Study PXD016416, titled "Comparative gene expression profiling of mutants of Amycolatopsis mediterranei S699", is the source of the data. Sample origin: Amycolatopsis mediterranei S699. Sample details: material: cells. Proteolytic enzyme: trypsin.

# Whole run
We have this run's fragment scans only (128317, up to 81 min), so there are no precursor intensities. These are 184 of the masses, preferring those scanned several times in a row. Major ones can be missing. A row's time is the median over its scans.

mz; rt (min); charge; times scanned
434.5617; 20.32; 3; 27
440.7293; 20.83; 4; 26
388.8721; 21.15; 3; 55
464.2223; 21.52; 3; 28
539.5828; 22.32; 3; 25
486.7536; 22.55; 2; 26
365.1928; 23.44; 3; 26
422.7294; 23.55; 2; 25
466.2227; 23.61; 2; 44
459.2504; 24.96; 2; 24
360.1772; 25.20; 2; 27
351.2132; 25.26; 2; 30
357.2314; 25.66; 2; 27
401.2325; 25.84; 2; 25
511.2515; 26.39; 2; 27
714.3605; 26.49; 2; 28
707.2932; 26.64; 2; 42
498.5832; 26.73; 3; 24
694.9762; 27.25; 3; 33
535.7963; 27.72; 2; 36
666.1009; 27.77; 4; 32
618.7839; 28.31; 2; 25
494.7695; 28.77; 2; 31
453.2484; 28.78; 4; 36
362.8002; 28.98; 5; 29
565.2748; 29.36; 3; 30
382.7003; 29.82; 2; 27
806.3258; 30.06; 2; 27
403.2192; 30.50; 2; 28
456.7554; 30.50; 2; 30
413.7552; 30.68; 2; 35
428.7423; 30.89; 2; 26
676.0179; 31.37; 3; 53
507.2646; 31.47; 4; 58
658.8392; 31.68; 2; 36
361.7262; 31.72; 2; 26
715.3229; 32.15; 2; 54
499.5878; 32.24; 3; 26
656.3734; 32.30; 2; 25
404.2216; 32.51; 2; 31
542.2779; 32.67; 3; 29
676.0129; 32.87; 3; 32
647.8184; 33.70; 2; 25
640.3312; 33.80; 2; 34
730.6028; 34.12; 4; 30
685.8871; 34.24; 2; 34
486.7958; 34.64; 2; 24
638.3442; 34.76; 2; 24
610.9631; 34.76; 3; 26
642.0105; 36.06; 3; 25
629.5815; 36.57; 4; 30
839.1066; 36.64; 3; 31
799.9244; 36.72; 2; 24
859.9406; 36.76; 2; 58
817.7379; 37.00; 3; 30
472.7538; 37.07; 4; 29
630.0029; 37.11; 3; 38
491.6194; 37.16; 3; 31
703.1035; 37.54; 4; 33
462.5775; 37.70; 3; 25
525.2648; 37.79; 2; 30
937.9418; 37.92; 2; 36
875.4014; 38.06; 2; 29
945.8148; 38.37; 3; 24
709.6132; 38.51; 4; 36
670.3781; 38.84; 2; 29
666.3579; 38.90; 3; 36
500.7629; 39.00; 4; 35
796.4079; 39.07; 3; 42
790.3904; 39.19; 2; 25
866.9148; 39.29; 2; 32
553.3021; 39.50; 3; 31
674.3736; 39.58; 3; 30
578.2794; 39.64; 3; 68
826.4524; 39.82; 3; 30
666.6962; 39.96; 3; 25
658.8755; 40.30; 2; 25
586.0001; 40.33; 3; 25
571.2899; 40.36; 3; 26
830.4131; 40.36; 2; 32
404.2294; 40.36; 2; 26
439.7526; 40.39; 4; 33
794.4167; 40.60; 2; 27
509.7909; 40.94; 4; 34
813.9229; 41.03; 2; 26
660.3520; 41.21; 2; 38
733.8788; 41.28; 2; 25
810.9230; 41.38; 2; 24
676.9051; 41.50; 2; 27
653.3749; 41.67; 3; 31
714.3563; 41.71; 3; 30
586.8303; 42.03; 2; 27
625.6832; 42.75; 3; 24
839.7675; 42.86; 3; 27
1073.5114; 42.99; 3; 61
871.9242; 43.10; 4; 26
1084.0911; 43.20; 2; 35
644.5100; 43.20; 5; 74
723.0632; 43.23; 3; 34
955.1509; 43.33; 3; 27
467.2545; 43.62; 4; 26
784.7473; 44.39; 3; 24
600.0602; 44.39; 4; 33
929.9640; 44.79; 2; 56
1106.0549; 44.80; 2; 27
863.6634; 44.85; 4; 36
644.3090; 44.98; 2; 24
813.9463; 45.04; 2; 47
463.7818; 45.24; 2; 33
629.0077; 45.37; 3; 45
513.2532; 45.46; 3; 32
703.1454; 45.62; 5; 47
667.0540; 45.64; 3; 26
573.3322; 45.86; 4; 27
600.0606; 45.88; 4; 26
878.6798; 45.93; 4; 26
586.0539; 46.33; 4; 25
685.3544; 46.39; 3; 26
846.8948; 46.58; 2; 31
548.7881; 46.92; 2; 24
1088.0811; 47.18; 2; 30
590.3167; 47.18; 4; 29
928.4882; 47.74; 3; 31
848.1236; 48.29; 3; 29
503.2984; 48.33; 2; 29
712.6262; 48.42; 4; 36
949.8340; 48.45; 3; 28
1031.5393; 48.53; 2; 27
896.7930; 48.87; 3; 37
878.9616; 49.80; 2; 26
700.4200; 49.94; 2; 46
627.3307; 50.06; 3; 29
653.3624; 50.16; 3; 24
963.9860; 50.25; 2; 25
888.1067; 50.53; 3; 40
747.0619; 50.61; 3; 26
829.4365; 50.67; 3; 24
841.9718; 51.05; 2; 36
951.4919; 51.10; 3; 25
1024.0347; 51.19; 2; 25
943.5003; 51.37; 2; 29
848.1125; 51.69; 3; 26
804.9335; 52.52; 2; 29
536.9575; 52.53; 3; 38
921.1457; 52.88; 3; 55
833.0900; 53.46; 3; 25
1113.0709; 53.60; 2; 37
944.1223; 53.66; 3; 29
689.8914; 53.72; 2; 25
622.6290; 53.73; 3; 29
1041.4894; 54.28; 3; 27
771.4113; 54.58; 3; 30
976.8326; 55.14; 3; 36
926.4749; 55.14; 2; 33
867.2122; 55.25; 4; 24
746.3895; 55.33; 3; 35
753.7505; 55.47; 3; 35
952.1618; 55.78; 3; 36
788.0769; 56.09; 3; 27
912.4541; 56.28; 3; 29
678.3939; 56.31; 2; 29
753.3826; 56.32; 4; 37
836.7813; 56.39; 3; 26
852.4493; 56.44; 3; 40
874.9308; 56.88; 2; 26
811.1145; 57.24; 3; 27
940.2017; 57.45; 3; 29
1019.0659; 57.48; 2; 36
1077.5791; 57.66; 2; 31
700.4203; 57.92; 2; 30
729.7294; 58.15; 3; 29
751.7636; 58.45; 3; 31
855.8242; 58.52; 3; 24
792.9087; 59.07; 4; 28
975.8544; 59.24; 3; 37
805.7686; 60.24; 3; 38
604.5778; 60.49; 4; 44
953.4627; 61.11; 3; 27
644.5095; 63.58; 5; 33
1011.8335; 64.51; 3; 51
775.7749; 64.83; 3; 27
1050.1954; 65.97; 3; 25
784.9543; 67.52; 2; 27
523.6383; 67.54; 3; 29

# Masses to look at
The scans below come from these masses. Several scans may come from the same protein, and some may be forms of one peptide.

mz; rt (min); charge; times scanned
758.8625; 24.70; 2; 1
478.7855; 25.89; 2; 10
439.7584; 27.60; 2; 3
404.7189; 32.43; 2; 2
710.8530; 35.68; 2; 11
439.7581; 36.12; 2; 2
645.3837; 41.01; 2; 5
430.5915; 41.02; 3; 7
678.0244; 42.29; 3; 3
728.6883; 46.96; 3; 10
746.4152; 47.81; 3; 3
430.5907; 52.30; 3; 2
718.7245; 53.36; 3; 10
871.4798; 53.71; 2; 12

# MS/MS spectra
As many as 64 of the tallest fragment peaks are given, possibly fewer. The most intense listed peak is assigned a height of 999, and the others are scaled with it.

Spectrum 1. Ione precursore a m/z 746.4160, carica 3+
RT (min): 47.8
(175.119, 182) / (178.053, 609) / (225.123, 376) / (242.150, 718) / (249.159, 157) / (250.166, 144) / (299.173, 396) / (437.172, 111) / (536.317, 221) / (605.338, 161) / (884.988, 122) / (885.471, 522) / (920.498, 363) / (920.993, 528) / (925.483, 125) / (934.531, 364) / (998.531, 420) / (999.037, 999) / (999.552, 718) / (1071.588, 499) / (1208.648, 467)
Matched peaks: 175.119 is y1, 225.123 is b2-NH3, 242.150 is b2, 299.173 is b3, 536.317 is y4, 884.988 is y15 2+, 920.498 is y16 2+, 920.993 is y16 2+ 13C, 934.531 is y8, 998.531 is y18 2+, 1071.588 is y9, 1208.648 is y10
Top candidate: LQGVASQVFVHHALVDYVVR [90%]
Source protein: MoxR-like ATPase (RAM_25205, A0A9R0NZL5)

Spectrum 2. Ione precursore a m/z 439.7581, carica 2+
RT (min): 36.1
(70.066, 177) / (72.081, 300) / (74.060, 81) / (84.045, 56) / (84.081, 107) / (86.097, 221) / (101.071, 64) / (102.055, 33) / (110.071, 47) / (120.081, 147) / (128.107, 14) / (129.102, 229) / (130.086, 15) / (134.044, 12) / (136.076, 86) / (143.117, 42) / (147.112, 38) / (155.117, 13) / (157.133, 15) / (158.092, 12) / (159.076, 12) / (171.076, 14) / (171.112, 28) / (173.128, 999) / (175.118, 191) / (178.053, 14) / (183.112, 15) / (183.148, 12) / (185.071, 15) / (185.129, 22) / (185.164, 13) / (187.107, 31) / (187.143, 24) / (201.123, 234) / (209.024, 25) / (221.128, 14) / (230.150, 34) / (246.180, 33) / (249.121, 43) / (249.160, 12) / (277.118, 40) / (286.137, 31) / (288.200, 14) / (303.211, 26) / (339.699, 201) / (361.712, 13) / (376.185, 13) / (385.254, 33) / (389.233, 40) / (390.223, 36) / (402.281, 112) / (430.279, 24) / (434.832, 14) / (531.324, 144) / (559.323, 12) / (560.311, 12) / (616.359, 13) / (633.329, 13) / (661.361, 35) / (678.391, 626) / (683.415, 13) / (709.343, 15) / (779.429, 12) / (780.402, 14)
Matched peaks: 72.081 is Imm-V, 74.060 is a1, 84.045 is Imm-E-H2O, 84.081 is Imm-K-NH3, 102.055 is Imm-E, 120.081 is Imm-F, 158.092 is y1-NH3, 173.128 is a2, 175.118 is y1, 183.112 is b2-H2O, 201.123 is b2, 249.121 is internal FE-CO, 277.118 is internal FE, 303.211 is y2, 339.699 is y5 2+, 376.185 is internal VFE, 385.254 is y3-NH3, 389.233 is y6 2+, 402.281 is y3, 531.324 is y4, 661.361 is y5-NH3, 678.391 is y5
Top candidate: TVFEVKR [99%]
Source protein: MoxR-like ATPase (RAM_25205, A0A9R0NZL5)

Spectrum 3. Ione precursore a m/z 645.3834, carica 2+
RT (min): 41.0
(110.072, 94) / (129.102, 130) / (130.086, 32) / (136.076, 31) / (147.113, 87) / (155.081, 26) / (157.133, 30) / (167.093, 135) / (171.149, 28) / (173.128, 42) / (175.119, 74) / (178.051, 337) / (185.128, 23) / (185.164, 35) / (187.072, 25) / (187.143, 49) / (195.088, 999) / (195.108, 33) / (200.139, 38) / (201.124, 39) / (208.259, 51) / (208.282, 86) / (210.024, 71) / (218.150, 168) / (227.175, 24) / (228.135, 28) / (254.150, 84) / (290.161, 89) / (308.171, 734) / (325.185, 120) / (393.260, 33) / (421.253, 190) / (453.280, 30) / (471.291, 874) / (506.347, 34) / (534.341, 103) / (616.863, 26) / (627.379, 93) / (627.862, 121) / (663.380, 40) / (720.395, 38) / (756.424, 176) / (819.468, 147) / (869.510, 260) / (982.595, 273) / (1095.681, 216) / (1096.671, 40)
Matched peaks: 110.072 is Imm-H, 129.102 is y1-H2O, 130.086 is y1-NH3, 147.113 is y1, 155.081 is internal PG, 167.093 is a2, 187.072 is internal EG, 195.088 is b2, 200.139 is y2-H2O, 201.124 is y2-NH3, 218.150 is y2, 227.175 is internal LL, 228.135 is internal GVA, 254.150 is internal GVP, 290.161 is b3-H2O, 308.171 is b3, 325.185 is internal PGVA, 393.260 is a4, 421.253 is b4, 471.291 is y5, 506.347 is a5, 534.341 is b5, 616.863 is y12 2+, 627.379 is y7, 663.380 is b6, 720.395 is b7, 756.424 is y8, 819.468 is b8, 869.510 is y9, 982.595 is y10, 1095.681 is y11
Top candidate: GHLLLEGVPGVAK [99%]
Source protein: MoxR-like ATPase (RAM_25205, A0A9R0NZL5)

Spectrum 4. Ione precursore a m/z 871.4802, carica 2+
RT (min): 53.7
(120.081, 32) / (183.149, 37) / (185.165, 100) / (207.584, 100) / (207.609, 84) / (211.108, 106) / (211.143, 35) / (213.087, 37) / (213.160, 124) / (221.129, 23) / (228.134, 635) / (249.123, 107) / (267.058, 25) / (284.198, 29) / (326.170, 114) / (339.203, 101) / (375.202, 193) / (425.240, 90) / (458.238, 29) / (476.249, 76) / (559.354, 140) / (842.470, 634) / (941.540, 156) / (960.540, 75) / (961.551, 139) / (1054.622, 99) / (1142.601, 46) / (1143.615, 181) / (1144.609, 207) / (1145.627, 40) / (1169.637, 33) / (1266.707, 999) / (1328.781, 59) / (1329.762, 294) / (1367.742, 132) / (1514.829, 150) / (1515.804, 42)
Matched peaks: 120.081 is Imm-F, 185.165 is internal LV-CO, 211.108 is b2-NH3, 213.087 is internal PD, 213.160 is internal LV, 221.129 is internal FT-CO, 228.134 is b2, 249.123 is internal FT, 284.198 is internal ILG, 326.170 is internal PDL, 375.202 is b3, 425.240 is internal PDLV, 458.238 is b4-H2O, 476.249 is b4, 559.354 is y5, 842.470 is y8, 941.540 is y9, 1054.622 is y10, 1266.707 is y12, 1367.742 is y13, 1514.829 is y14
Top candidate: VQFTPDLVPADILGTR [99%]
Source protein: MoxR-like ATPase (RAM_25205, A0A9R0NZL5)

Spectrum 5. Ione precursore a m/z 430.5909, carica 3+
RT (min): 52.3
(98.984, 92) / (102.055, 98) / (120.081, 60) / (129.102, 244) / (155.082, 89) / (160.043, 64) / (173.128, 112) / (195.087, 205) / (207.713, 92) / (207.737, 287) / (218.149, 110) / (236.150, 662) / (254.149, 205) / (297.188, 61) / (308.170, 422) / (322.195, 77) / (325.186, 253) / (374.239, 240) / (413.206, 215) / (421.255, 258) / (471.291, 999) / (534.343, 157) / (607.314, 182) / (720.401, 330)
The same neutral mass as scan 3, at another charge, but 11 min later. Shared peaks include scan 3's b2, b3, b4, b5, b7, y2 and y5.
Matched peaks: 102.055 is Imm-E, 129.102 is y1-H2O, 155.082 is internal PG, 195.087 is b2, 218.149 is y2, 236.150 is y5 2+, 254.149 is internal GVP, 308.170 is b3, 325.186 is internal PGVA, 374.239 is y4, 421.255 is b4, 471.291 is y5, 534.343 is b5, 720.401 is b7
Top candidate: GHLLLEGVPGVAK [99%]
Source protein: MoxR-like ATPase (RAM_25205, A0A9R0NZL5)

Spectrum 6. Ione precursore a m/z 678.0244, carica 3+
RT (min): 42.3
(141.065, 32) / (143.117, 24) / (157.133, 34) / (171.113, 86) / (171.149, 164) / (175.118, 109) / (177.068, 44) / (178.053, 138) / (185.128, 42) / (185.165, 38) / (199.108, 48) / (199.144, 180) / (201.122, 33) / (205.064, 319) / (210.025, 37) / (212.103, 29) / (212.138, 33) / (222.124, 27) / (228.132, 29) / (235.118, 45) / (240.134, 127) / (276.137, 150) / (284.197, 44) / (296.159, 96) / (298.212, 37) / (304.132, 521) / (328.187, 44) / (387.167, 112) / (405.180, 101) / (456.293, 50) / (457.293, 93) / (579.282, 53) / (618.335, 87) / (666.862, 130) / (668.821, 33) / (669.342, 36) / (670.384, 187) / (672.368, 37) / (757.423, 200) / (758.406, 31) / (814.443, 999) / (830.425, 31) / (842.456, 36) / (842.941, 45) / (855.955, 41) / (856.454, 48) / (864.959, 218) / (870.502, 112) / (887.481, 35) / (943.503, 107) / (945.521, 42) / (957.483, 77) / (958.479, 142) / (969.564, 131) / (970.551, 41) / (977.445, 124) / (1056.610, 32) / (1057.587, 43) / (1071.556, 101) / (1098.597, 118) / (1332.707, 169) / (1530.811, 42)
Matched peaks: 141.065 is b2-CH4SO, 171.113 is internal TP-CO, 175.118 is y1, 177.068 is a2, 199.108 is internal TP, 201.122 is internal VT, 205.064 is b2, 235.118 is internal PH, 240.134 is b3-CH4SO, 276.137 is a3, 296.159 is internal TPP, 304.132 is b3, 387.167 is b4-H2O, 405.180 is b4, 618.335 is y11 2+, 666.862 is y12 2+, 670.384 is y6, 757.423 is y7, 814.443 is y15 2+, 855.955 is y16-H2O 2+, 856.454 is y16-NH3 2+, 864.959 is y16 2+, 870.502 is y8, 969.564 is y9, 1098.597 is y10, 1332.707 is y12, 1530.811 is y14
Top candidate: M[Oxidation]GVTPPTPHEVLSPGELVR [99%]
Source protein: MoxR-like ATPase (RAM_25205, A0A9R0NZL5)

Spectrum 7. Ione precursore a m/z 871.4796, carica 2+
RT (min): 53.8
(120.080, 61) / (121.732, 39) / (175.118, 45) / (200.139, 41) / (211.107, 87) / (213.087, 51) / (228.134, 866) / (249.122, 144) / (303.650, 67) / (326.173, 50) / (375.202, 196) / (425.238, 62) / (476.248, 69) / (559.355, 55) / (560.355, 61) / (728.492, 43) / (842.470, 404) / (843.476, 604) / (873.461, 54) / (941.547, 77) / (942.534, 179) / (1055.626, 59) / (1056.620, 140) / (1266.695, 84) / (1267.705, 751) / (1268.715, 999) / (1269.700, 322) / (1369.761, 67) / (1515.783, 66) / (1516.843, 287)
The same precursor as scan 4 and at about the same time. Recurring here: scan 4's b2, b3, b4, y5, y8, y9 and y12.
Matched peaks: 120.080 is Imm-F, 175.118 is y1, 200.139 is a2, 211.107 is b2-NH3, 228.134 is b2, 326.173 is internal PDL, 375.202 is b3, 425.238 is internal PDLV, 476.248 is b4, 559.355 is y5, 842.470 is y8, 941.547 is y9, 1266.695 is y12
Top candidate: VQFTPDLVPADILGTR [90%]
Source protein: MoxR-like ATPase (RAM_25205, A0A9R0NZL5)

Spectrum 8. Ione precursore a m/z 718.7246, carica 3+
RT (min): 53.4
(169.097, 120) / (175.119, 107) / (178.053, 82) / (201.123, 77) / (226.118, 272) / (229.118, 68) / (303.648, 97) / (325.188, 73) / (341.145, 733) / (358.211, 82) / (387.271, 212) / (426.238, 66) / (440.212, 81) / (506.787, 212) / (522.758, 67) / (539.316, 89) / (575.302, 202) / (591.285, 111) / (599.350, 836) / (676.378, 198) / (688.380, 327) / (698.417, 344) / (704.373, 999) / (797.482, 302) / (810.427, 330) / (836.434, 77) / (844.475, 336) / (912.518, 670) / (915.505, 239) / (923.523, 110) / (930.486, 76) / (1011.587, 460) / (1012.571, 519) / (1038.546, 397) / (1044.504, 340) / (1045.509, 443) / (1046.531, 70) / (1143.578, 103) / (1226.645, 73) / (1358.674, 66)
Matched peaks: 175.119 is y1, 226.118 is internal PQ, 341.145 is internal PQD, 387.271 is y3, 440.212 is internal PQDV, 522.758 is b9 2+, 591.285 is b5, 599.350 is y5, 676.378 is a6, 698.417 is y6, 704.373 is b6, 797.482 is y7, 912.518 is y8, 1011.587 is y9, 1044.504 is b9, 1045.509 is b9 13C, 1143.578 is b10
Top candidate: GRDYVLPQDVVDVVPDVLR [99%]
Source protein: MoxR-like ATPase (RAM_25205, A0A9R0NZL5)

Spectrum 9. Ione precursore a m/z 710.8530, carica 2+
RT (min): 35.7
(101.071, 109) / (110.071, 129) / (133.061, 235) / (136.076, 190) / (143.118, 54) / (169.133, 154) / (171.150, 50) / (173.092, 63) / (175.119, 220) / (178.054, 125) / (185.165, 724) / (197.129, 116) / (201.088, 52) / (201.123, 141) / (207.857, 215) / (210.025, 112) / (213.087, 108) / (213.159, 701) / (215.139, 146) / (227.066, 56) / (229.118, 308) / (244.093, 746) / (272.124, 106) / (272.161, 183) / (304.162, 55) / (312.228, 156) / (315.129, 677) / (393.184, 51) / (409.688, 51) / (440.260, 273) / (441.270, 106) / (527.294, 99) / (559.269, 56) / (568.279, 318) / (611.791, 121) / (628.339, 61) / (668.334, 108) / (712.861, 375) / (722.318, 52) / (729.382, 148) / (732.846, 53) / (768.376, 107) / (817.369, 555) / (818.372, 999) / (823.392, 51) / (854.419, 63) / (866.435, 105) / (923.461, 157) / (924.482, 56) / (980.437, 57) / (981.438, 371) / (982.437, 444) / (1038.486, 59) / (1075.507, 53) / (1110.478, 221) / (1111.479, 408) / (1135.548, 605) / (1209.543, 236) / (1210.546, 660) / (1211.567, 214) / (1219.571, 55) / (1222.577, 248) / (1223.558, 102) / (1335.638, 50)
Matched peaks: 136.076 is Imm-Y, 175.119 is y1, 185.165 is a2, 213.159 is b2, 304.162 is y2, 312.228 is b3, 441.270 is b4, 817.369 is y7, 980.437 is y8
Top candidate: IVVEYPSAEEER [99%]
Source protein: MoxR-like ATPase (RAM_25205, A0A9R0NZL5)

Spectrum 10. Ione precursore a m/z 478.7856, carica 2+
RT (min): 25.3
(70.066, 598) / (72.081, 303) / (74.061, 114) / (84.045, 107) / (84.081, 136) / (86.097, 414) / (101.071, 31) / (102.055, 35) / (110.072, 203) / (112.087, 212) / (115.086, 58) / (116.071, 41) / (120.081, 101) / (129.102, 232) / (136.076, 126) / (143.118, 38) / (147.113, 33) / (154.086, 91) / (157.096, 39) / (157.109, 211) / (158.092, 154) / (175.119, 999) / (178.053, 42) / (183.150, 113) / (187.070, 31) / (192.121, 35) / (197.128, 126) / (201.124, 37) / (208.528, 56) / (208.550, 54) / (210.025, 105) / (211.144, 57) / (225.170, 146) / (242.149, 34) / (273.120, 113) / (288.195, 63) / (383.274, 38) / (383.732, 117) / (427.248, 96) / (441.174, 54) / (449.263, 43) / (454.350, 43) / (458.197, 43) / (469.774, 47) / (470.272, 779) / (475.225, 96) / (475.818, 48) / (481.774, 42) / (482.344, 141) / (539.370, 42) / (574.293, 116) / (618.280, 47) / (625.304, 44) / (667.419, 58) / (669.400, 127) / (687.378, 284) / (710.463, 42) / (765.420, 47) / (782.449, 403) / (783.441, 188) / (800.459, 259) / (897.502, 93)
Matched peaks: 72.081 is Imm-V, 84.045 is Imm-Q-NH3, 86.097 is Imm-L/I, 101.071 is Imm-Q, 112.087 is Imm-R-NH3, 129.102 is internal VG-CO, 157.096 is internal VG, 157.109 is y1-H2O, 158.092 is y1-NH3, 175.119 is y1, 273.120 is y2-NH3, 383.274 is b3, 454.350 is a4, 458.197 is y4-NH3, 469.774 is precursor-H2O 2+, 470.272 is precursor-NH3 2+, 475.225 is y4, 482.344 is b4, 539.370 is b5, 574.293 is y5, 667.419 is b6, 687.378 is y6, 765.420 is b7-NH3, 782.449 is b7, 783.441 is y7-NH3, 800.459 is y7
Top candidate: RIIVGQDR [99%]
Source protein: MoxR-like ATPase (RAM_25205, A0A9R0NZL5)

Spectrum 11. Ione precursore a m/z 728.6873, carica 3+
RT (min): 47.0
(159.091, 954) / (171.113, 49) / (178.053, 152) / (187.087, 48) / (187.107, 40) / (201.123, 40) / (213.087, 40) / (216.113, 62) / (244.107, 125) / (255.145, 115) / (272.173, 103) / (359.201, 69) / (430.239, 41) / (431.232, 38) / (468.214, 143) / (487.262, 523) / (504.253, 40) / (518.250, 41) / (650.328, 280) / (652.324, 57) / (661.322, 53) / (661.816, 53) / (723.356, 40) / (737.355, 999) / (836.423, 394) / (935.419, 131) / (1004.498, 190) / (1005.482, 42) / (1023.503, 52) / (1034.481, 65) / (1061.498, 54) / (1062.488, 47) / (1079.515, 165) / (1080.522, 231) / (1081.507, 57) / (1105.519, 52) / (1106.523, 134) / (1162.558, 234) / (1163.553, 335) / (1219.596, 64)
Matched peaks: 159.091 is Imm-W, 171.113 is a2, 187.107 is internal VS, 216.113 is internal GW-CO, 244.107 is internal GW, 255.145 is y2-NH3, 272.173 is y2, 359.201 is y3, 430.239 is y4, 468.214 is b9 2+, 487.262 is y5, 650.328 is y6, 737.355 is y7, 836.423 is y8, 935.419 is b9, 1004.498 is y9-H2O, 1005.482 is b20 2+, 1034.481 is b10, 1061.498 is y10-H2O, 1062.488 is y10-NH3, 1079.515 is y10, 1105.519 is b11, 1162.558 is b12, 1163.553 is b12 13C
Top candidate: TPNEHGLADVAGWVSYGASPR [99%]
Source protein: MoxR-like ATPase (RAM_25205, A0A9R0NZL5)

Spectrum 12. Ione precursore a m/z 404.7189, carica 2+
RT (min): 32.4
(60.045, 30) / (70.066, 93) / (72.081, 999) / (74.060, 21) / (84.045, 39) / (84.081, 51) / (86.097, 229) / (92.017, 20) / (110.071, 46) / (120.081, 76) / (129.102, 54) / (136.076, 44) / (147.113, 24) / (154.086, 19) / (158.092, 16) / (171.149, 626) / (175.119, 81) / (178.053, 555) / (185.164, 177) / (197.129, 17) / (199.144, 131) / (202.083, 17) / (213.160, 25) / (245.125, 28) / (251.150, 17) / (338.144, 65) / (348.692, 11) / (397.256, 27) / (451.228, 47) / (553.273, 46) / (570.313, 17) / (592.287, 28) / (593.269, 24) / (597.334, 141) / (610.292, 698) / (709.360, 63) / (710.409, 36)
Matched peaks: 60.045 is Imm-S, 72.081 is Imm-V, 120.081 is Imm-F, 158.092 is y1-NH3, 171.149 is a2, 175.119 is y1, 199.144 is b2, 202.083 is internal GGS, 245.125 is y2-NH3, 553.273 is y5, 592.287 is y6-H2O, 593.269 is y6-NH3, 610.292 is y6, 709.360 is y7
Top candidate: VVGGSFSR [99%]
Source protein: MoxR-like ATPase (RAM_25205, A0A9R0NZL5)

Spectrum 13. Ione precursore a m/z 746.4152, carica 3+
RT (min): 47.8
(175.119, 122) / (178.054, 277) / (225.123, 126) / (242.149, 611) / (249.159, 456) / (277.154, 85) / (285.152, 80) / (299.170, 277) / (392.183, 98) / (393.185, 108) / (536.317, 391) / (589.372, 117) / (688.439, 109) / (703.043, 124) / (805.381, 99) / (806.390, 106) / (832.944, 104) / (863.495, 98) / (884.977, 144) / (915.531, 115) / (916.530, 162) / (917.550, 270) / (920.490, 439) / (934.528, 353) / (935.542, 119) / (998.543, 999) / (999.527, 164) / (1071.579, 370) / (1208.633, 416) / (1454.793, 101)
The same precursor as scan 1 and at about the same time. Shared peaks include that scan's y1, y4, y8, y9, y10, y15 2+, y16 2+ and y18 2+.
Matched peaks: 175.119 is y1, 225.123 is b2-NH3, 242.149 is b2, 299.170 is b3, 536.317 is y4, 832.944 is y14-NH3 2+, 863.495 is y7, 884.977 is y15 2+, 916.530 is y8-H2O, 920.490 is y16 2+, 934.528 is y8, 998.543 is y18 2+, 1071.579 is y9, 1208.633 is y10, 1454.793 is y12
Top candidate: LQGVASQVFVHHALVDYVVR [99%]
Source protein: MoxR-like ATPase (RAM_25205, A0A9R0NZL5)

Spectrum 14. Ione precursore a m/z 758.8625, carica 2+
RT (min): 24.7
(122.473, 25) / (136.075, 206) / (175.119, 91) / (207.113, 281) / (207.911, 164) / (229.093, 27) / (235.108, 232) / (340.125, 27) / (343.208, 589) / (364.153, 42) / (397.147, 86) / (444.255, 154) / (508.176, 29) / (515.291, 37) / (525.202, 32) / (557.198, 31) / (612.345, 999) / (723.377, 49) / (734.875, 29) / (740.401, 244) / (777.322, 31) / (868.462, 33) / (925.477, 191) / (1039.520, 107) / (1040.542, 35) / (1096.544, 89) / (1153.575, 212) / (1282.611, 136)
Matched peaks: 136.075 is Imm-Y, 175.119 is y1, 207.113 is a2, 229.093 is internal GGN, 235.108 is b2, 343.208 is y3, 364.153 is b3, 444.255 is y4, 515.291 is y5, 612.345 is y6, 723.377 is y7-NH3, 740.401 is y7, 777.322 is b8, 868.462 is y8, 925.477 is y9, 1039.520 is y10, 1096.544 is y11, 1153.575 is y12, 1282.611 is y13
Top candidate: YAEGGNGQQPATPAR [99%]
Source protein: MoxR-like ATPase (RAM_25205, A0A9R0NZL5)

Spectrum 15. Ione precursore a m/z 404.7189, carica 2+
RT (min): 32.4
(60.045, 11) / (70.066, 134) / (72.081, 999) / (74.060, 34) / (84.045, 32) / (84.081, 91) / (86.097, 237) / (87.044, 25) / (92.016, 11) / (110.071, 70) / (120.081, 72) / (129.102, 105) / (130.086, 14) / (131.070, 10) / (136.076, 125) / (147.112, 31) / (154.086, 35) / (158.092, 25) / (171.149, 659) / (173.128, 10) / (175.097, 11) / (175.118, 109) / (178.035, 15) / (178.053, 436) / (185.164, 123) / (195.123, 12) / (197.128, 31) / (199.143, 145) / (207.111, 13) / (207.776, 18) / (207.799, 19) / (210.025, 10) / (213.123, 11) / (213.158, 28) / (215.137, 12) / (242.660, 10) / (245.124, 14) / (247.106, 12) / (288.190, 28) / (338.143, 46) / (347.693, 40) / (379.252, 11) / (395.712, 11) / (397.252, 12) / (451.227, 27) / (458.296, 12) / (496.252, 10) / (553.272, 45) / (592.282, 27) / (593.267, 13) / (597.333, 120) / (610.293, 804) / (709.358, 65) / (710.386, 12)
The same precursor as scan 12 and at about the same time. Shared peaks include that scan's b2, y1, y5, y6 and y7.
Matched peaks: 60.045 is Imm-S, 72.081 is Imm-V, 120.081 is Imm-F, 158.092 is y1-NH3, 171.149 is a2, 175.118 is y1, 199.143 is b2, 245.124 is y2-NH3, 395.712 is precursor-H2O 2+, 496.252 is y4, 553.272 is y5, 592.282 is y6-H2O, 593.267 is y6-NH3, 610.293 is y6, 709.358 is y7
Top candidate: VVGGSFSR [99%]
Source protein: MoxR-like ATPase (RAM_25205, A0A9R0NZL5)

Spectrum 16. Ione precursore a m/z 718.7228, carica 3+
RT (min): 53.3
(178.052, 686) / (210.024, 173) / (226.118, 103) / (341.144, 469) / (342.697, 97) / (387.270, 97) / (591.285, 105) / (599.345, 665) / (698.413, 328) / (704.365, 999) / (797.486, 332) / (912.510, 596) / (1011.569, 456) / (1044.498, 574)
The same precursor as scan 8 and at about the same time. Recurring here: that scan's b6, b9, y3, y5, y6, y7, y8 and y9.
Matched peaks: 226.118 is internal PQ, 341.144 is internal PQD, 387.270 is y3, 591.285 is b5, 599.345 is y5, 698.413 is y6, 704.365 is b6, 797.486 is y7, 912.510 is y8, 1011.569 is y9, 1044.498 is b9
Top candidate: GRDYVLPQDVVDVVPDVLR [99%]
Source protein: MoxR-like ATPase (RAM_25205, A0A9R0NZL5)

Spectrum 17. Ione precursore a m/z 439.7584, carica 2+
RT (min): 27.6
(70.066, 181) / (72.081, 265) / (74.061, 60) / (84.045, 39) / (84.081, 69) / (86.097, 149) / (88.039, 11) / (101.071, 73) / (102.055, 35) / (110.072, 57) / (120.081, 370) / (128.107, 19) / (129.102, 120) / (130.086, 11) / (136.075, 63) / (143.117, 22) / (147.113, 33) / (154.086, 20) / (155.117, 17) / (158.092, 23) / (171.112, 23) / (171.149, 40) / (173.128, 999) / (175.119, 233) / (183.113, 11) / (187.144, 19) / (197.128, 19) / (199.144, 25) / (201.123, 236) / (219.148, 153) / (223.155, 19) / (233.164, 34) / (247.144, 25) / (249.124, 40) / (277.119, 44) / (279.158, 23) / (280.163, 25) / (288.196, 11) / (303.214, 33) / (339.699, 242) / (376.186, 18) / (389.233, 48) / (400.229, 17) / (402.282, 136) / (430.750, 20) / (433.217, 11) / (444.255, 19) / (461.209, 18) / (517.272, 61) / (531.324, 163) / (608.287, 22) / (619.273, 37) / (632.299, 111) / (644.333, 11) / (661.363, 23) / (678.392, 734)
The same precursor as scan 2, but 9 min earlier. The peaks in common include scan 2's b2, y1, y2, y3, y4, y5, y5 2+ and y6 2+.
Matched peaks: 72.081 is Imm-V, 74.061 is a1, 84.045 is Imm-E-H2O, 84.081 is Imm-K-NH3, 102.055 is Imm-E, 120.081 is Imm-F, 158.092 is y1-NH3, 173.128 is a2, 175.119 is y1, 183.113 is b2-H2O, 201.123 is b2, 219.148 is internal VF-CO, 247.144 is internal VF, 249.124 is internal FE-CO, 277.119 is internal FE, 303.214 is y2, 339.699 is y5 2+, 376.186 is internal VFE, 389.233 is y6 2+, 402.282 is y3, 430.750 is precursor-H2O 2+, 531.324 is y4, 661.363 is y5-NH3, 678.392 is y5
Top candidate: TVFEVKR [99%]
Source protein: MoxR-like ATPase (RAM_25205, A0A9R0NZL5)

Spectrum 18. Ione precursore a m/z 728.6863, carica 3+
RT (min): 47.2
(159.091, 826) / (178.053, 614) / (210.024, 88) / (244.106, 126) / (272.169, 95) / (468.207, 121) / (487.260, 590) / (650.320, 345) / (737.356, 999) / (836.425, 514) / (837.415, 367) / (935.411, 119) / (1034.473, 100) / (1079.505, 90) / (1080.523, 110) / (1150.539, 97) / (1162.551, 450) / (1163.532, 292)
Same precursor as scan 11 and at about the same time. The peaks in common include scan 11's b10, b12, y2, y5, y6, y7, y8 and y10.
Matched peaks: 159.091 is Imm-W, 244.106 is internal GW, 272.169 is y2, 468.207 is b9 2+, 487.260 is y5, 650.320 is y6, 737.356 is y7, 836.425 is y8, 935.411 is b9, 1034.473 is b10, 1079.505 is y10, 1150.539 is y11, 1162.551 is b12
Top candidate: TPNEHGLADVAGWVSYGASPR [90%]
Source protein: MoxR-like ATPase (RAM_25205, A0A9R0NZL5)

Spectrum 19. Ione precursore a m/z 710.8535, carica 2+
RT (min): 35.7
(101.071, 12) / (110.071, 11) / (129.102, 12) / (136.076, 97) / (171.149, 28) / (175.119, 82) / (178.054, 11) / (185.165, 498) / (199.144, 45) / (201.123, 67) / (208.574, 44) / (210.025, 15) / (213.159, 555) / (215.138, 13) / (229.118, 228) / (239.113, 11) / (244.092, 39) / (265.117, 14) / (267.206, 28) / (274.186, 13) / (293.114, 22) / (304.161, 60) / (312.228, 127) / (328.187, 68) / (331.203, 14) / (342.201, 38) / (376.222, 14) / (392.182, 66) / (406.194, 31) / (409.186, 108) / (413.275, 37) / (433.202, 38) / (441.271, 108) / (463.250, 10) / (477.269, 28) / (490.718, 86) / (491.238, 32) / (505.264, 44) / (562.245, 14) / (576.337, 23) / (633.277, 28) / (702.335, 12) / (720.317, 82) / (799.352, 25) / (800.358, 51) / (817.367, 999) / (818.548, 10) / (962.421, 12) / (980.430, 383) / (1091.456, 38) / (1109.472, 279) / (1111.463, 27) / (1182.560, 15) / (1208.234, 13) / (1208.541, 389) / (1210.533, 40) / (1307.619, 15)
The same precursor as scan 9 and at about the same time. Shared peaks include scan 9's b2, b3, b4, y1, y2, y7 and y8.
Matched peaks: 136.076 is Imm-Y, 171.149 is internal VV-CO, 175.119 is y1, 185.165 is a2, 199.144 is internal VV, 201.123 is internal VE-CO, 213.159 is b2, 229.118 is internal VE, 265.117 is internal EY-CO, 293.114 is internal EY, 304.161 is y2, 312.228 is b3, 328.187 is internal VVE, 392.182 is internal VEY, 409.186 is y7 2+, 413.275 is a4, 433.202 is y3, 441.271 is b4, 490.718 is y8 2+, 562.245 is y4, 633.277 is y5, 702.335 is precursor-NH3 2+, 720.317 is y6, 799.352 is y7-H2O, 817.367 is y7, 962.421 is y8-H2O, 980.430 is y8, 1091.456 is y9-H2O, 1109.472 is y9, 1208.541 is y10, 1307.619 is y11
Top candidate: IVVEYPSAEEER [99%]
Source protein: MoxR-like ATPase (RAM_25205, A0A9R0NZL5)

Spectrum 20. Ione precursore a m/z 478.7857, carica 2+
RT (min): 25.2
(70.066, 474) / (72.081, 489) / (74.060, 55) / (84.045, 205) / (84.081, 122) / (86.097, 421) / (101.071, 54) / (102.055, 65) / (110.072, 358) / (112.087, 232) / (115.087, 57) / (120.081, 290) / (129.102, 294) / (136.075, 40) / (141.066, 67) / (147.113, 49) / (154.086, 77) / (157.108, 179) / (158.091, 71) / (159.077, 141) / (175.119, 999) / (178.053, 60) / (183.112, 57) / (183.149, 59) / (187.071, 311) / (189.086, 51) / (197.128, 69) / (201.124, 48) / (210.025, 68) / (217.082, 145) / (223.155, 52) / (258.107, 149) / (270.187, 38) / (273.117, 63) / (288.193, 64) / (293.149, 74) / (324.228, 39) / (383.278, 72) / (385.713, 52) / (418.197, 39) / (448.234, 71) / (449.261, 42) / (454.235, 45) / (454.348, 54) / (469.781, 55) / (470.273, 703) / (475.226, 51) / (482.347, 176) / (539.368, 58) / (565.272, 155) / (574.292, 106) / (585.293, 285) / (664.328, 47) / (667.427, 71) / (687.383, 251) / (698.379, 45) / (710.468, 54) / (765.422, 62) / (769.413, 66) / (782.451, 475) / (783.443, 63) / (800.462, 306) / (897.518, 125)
The same precursor as scan 10 and at about the same time. Recurring here: scan 10's b5, b6, b7, y1, y4, y5, y6 and y7.
Matched peaks: 72.081 is Imm-V, 84.045 is Imm-Q-NH3, 86.097 is Imm-L/I, 101.071 is Imm-Q, 112.087 is Imm-R-NH3, 157.108 is y1-H2O, 158.091 is y1-NH3, 175.119 is y1, 270.187 is b5 2+, 273.117 is y2-NH3, 383.278 is b3, 418.197 is y3, 454.348 is a4, 469.781 is precursor-H2O 2+, 470.273 is precursor-NH3 2+, 475.226 is y4, 482.347 is b4, 539.368 is b5, 574.292 is y5, 667.427 is b6, 687.383 is y6, 765.422 is b7-NH3, 782.451 is b7, 783.443 is y7-NH3, 800.462 is y7
Top candidate: RIIVGQDR [99%]
Source protein: MoxR-like ATPase (RAM_25205, A0A9R0NZL5)

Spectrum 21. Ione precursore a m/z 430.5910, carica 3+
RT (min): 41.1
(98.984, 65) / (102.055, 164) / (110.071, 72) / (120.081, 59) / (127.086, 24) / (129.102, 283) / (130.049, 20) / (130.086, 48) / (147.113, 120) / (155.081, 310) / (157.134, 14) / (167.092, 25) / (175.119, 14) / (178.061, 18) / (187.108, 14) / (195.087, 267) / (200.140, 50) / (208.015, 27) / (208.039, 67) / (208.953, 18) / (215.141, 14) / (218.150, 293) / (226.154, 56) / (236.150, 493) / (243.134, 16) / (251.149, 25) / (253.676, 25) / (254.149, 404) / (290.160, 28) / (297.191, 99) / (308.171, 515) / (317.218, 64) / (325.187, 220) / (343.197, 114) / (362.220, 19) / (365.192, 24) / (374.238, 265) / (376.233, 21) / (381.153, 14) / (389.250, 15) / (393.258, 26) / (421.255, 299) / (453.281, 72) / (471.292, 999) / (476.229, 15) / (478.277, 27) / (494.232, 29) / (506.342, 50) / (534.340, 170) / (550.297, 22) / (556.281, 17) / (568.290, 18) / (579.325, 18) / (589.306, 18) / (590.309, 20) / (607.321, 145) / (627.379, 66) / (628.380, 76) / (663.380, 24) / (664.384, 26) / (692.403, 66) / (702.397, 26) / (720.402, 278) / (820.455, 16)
The same precursor as scan 5, but 11 min earlier. The peaks in common include that scan's b3, b4, b5, b7, y2, y4, y5 and y5 2+.
Matched peaks: 102.055 is Imm-E, 110.071 is Imm-H, 127.086 is internal PG-CO, 129.102 is y1-H2O, 130.086 is y1-NH3, 147.113 is y1, 155.081 is internal PG, 167.092 is a2, 195.087 is b2, 200.140 is y2-H2O, 215.141 is internal LE-CO, 218.150 is y2, 236.150 is y5 2+, 243.134 is internal LE, 251.149 is internal HL, 254.149 is internal GVP, 290.160 is b3-H2O, 308.171 is b3, 317.218 is y3, 325.187 is internal PGVA, 374.238 is y4, 393.258 is a4, 421.255 is b4, 471.292 is y5, 506.342 is a5, 534.340 is b5, 627.379 is y7, 663.380 is b6, 692.403 is a7, 702.397 is b7-H2O, 720.402 is b7
Top candidate: GHLLLEGVPGVAK [99%]
Source protein: MoxR-like ATPase (RAM_25205, A0A9R0NZL5)

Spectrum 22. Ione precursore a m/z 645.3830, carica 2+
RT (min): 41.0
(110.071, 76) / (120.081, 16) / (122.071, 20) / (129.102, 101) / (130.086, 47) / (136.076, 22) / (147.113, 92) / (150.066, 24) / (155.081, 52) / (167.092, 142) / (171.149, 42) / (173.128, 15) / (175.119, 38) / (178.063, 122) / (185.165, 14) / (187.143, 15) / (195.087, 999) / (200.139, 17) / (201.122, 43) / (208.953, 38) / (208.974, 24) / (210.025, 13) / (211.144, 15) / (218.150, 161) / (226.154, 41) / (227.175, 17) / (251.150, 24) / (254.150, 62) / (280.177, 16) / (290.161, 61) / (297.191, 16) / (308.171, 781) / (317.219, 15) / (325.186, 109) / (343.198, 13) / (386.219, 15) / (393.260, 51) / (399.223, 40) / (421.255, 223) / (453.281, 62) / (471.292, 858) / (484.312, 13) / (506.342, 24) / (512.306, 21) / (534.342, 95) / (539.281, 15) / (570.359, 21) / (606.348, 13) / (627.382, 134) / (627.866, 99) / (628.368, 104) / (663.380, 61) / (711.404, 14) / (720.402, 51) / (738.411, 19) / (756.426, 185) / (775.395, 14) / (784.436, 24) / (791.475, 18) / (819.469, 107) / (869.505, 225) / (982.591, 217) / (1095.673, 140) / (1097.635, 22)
The same neutral mass as scan 21, at another charge and at about the same time. The peaks in common include scan 21's b5, b6, b7, y1, y2, y3, y5 and y7.
Matched peaks: 110.071 is Imm-H, 129.102 is y1-H2O, 130.086 is y1-NH3, 147.113 is y1, 155.081 is internal PG, 167.092 is a2, 195.087 is b2, 200.139 is y2-H2O, 201.122 is y2-NH3, 218.150 is y2, 227.175 is internal LL, 251.150 is internal HL, 254.150 is internal GVP, 280.177 is a3, 290.161 is b3-H2O, 308.171 is b3, 317.219 is y3, 325.186 is internal PGVA, 393.260 is a4, 399.223 is internal LEGV, 421.255 is b4, 471.292 is y5, 506.342 is a5, 534.342 is b5, 570.359 is y6, 627.382 is y7, 663.380 is b6, 720.402 is b7, 738.411 is y8-H2O, 756.426 is y8, 791.475 is a8, 819.469 is b8, 869.505 is y9, 982.591 is y10, 1095.673 is y11
Top candidate: GHLLLEGVPGVAK [99%]
Source protein: MoxR-like ATPase (RAM_25205, A0A9R0NZL5)

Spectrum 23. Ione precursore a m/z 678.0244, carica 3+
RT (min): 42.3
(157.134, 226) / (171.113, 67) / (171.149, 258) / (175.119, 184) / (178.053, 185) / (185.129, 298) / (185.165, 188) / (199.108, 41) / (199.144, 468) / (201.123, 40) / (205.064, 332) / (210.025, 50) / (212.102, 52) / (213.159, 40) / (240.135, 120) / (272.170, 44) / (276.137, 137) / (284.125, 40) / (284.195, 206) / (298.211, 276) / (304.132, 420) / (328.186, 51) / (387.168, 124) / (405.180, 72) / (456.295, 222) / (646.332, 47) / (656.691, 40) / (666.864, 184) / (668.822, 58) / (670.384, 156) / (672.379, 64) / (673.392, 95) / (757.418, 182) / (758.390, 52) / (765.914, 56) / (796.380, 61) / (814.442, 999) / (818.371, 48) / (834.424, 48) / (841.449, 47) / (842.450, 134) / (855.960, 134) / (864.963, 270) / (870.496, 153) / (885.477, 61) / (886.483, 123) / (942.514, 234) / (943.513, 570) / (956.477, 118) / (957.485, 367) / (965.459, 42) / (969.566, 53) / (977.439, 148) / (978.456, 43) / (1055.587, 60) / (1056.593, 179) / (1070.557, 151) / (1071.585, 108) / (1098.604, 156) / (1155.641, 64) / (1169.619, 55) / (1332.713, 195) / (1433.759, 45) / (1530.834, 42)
Same precursor as scan 6 and at about the same time. Shared peaks include that scan's y8, y9, y10, y12, y12 2+, y14, y15 2+ and y16 2+.
Matched peaks: 175.119 is y1, 205.064 is b2, 240.135 is b3-CH4SO, 276.137 is a3, 284.125 is internal PGE, 304.132 is b3, 387.168 is b4-H2O, 405.180 is b4, 656.691 is precursor-CH4SO 3+, 666.864 is y12 2+, 670.384 is y6, 757.418 is y7, 765.914 is y14 2+, 814.442 is y15 2+, 855.960 is y16-H2O 2+, 864.963 is y16 2+, 870.496 is y8, 969.566 is y9, 1098.604 is y10, 1332.713 is y12, 1433.759 is y13, 1530.834 is y14
Top candidate: M[Oxidation]GVTPPTPHEVLSPGELVR [99%]
Source protein: MoxR-like ATPase (RAM_25205, A0A9R0NZL5)
Apparently also in the isolation window: VVVIGGGVAGLNAAR, charge 2, m/z 676.90; its peaks: 199.144 is b2, 298.211 is b3, 672.379 is y7, 942.514 is y11, 1055.587 is y12

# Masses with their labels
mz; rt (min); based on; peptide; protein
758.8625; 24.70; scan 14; YAEGGNGQQPATPAR; MoxR-like ATPase (A0A9R0NZL5)
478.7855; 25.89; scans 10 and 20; RIIVGQDR; MoxR-like ATPase (A0A9R0NZL5)
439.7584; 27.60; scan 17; TVFEVKR; MoxR-like ATPase (A0A9R0NZL5)
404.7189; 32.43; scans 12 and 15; VVGGSFSR; MoxR-like ATPase (A0A9R0NZL5)
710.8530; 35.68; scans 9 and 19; IVVEYPSAEEER; MoxR-like ATPase (A0A9R0NZL5)
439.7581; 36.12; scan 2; TVFEVKR; MoxR-like ATPase (A0A9R0NZL5)
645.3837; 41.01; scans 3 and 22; GHLLLEGVPGVAK; MoxR-like ATPase (A0A9R0NZL5)
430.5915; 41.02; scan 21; GHLLLEGVPGVAK; MoxR-like ATPase (A0A9R0NZL5)
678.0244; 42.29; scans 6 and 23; M[Oxidation]GVTPPTPHEVLSPGELVR; MoxR-like ATPase (A0A9R0NZL5)
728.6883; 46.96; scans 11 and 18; TPNEHGLADVAGWVSYGASPR; MoxR-like ATPase (A0A9R0NZL5)
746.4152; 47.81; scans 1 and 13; LQGVASQVFVHHALVDYVVR; MoxR-like ATPase (A0A9R0NZL5)
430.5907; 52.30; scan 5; GHLLLEGVPGVAK; MoxR-like ATPase (A0A9R0NZL5)
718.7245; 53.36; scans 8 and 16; GRDYVLPQDVVDVVPDVLR; MoxR-like ATPase (A0A9R0NZL5)
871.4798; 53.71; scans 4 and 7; VQFTPDLVPADILGTR; MoxR-like ATPase (A0A9R0NZL5)

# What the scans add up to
- Scans 1, 2, 3, 4, 5, 6, 7, 8, 9, 10, 11, 12, 13, 14, 15, 16, 17, 18, 19, 20, 21, 22 and 23: 11 peptides of MoxR-like ATPase (RAM_25205, A0A9R0NZL5). These scans cover residues 6-20, 28-41, 54-66, 76-99, 187-198, 204-242, 249-269 and 286-304 of its 357 residues.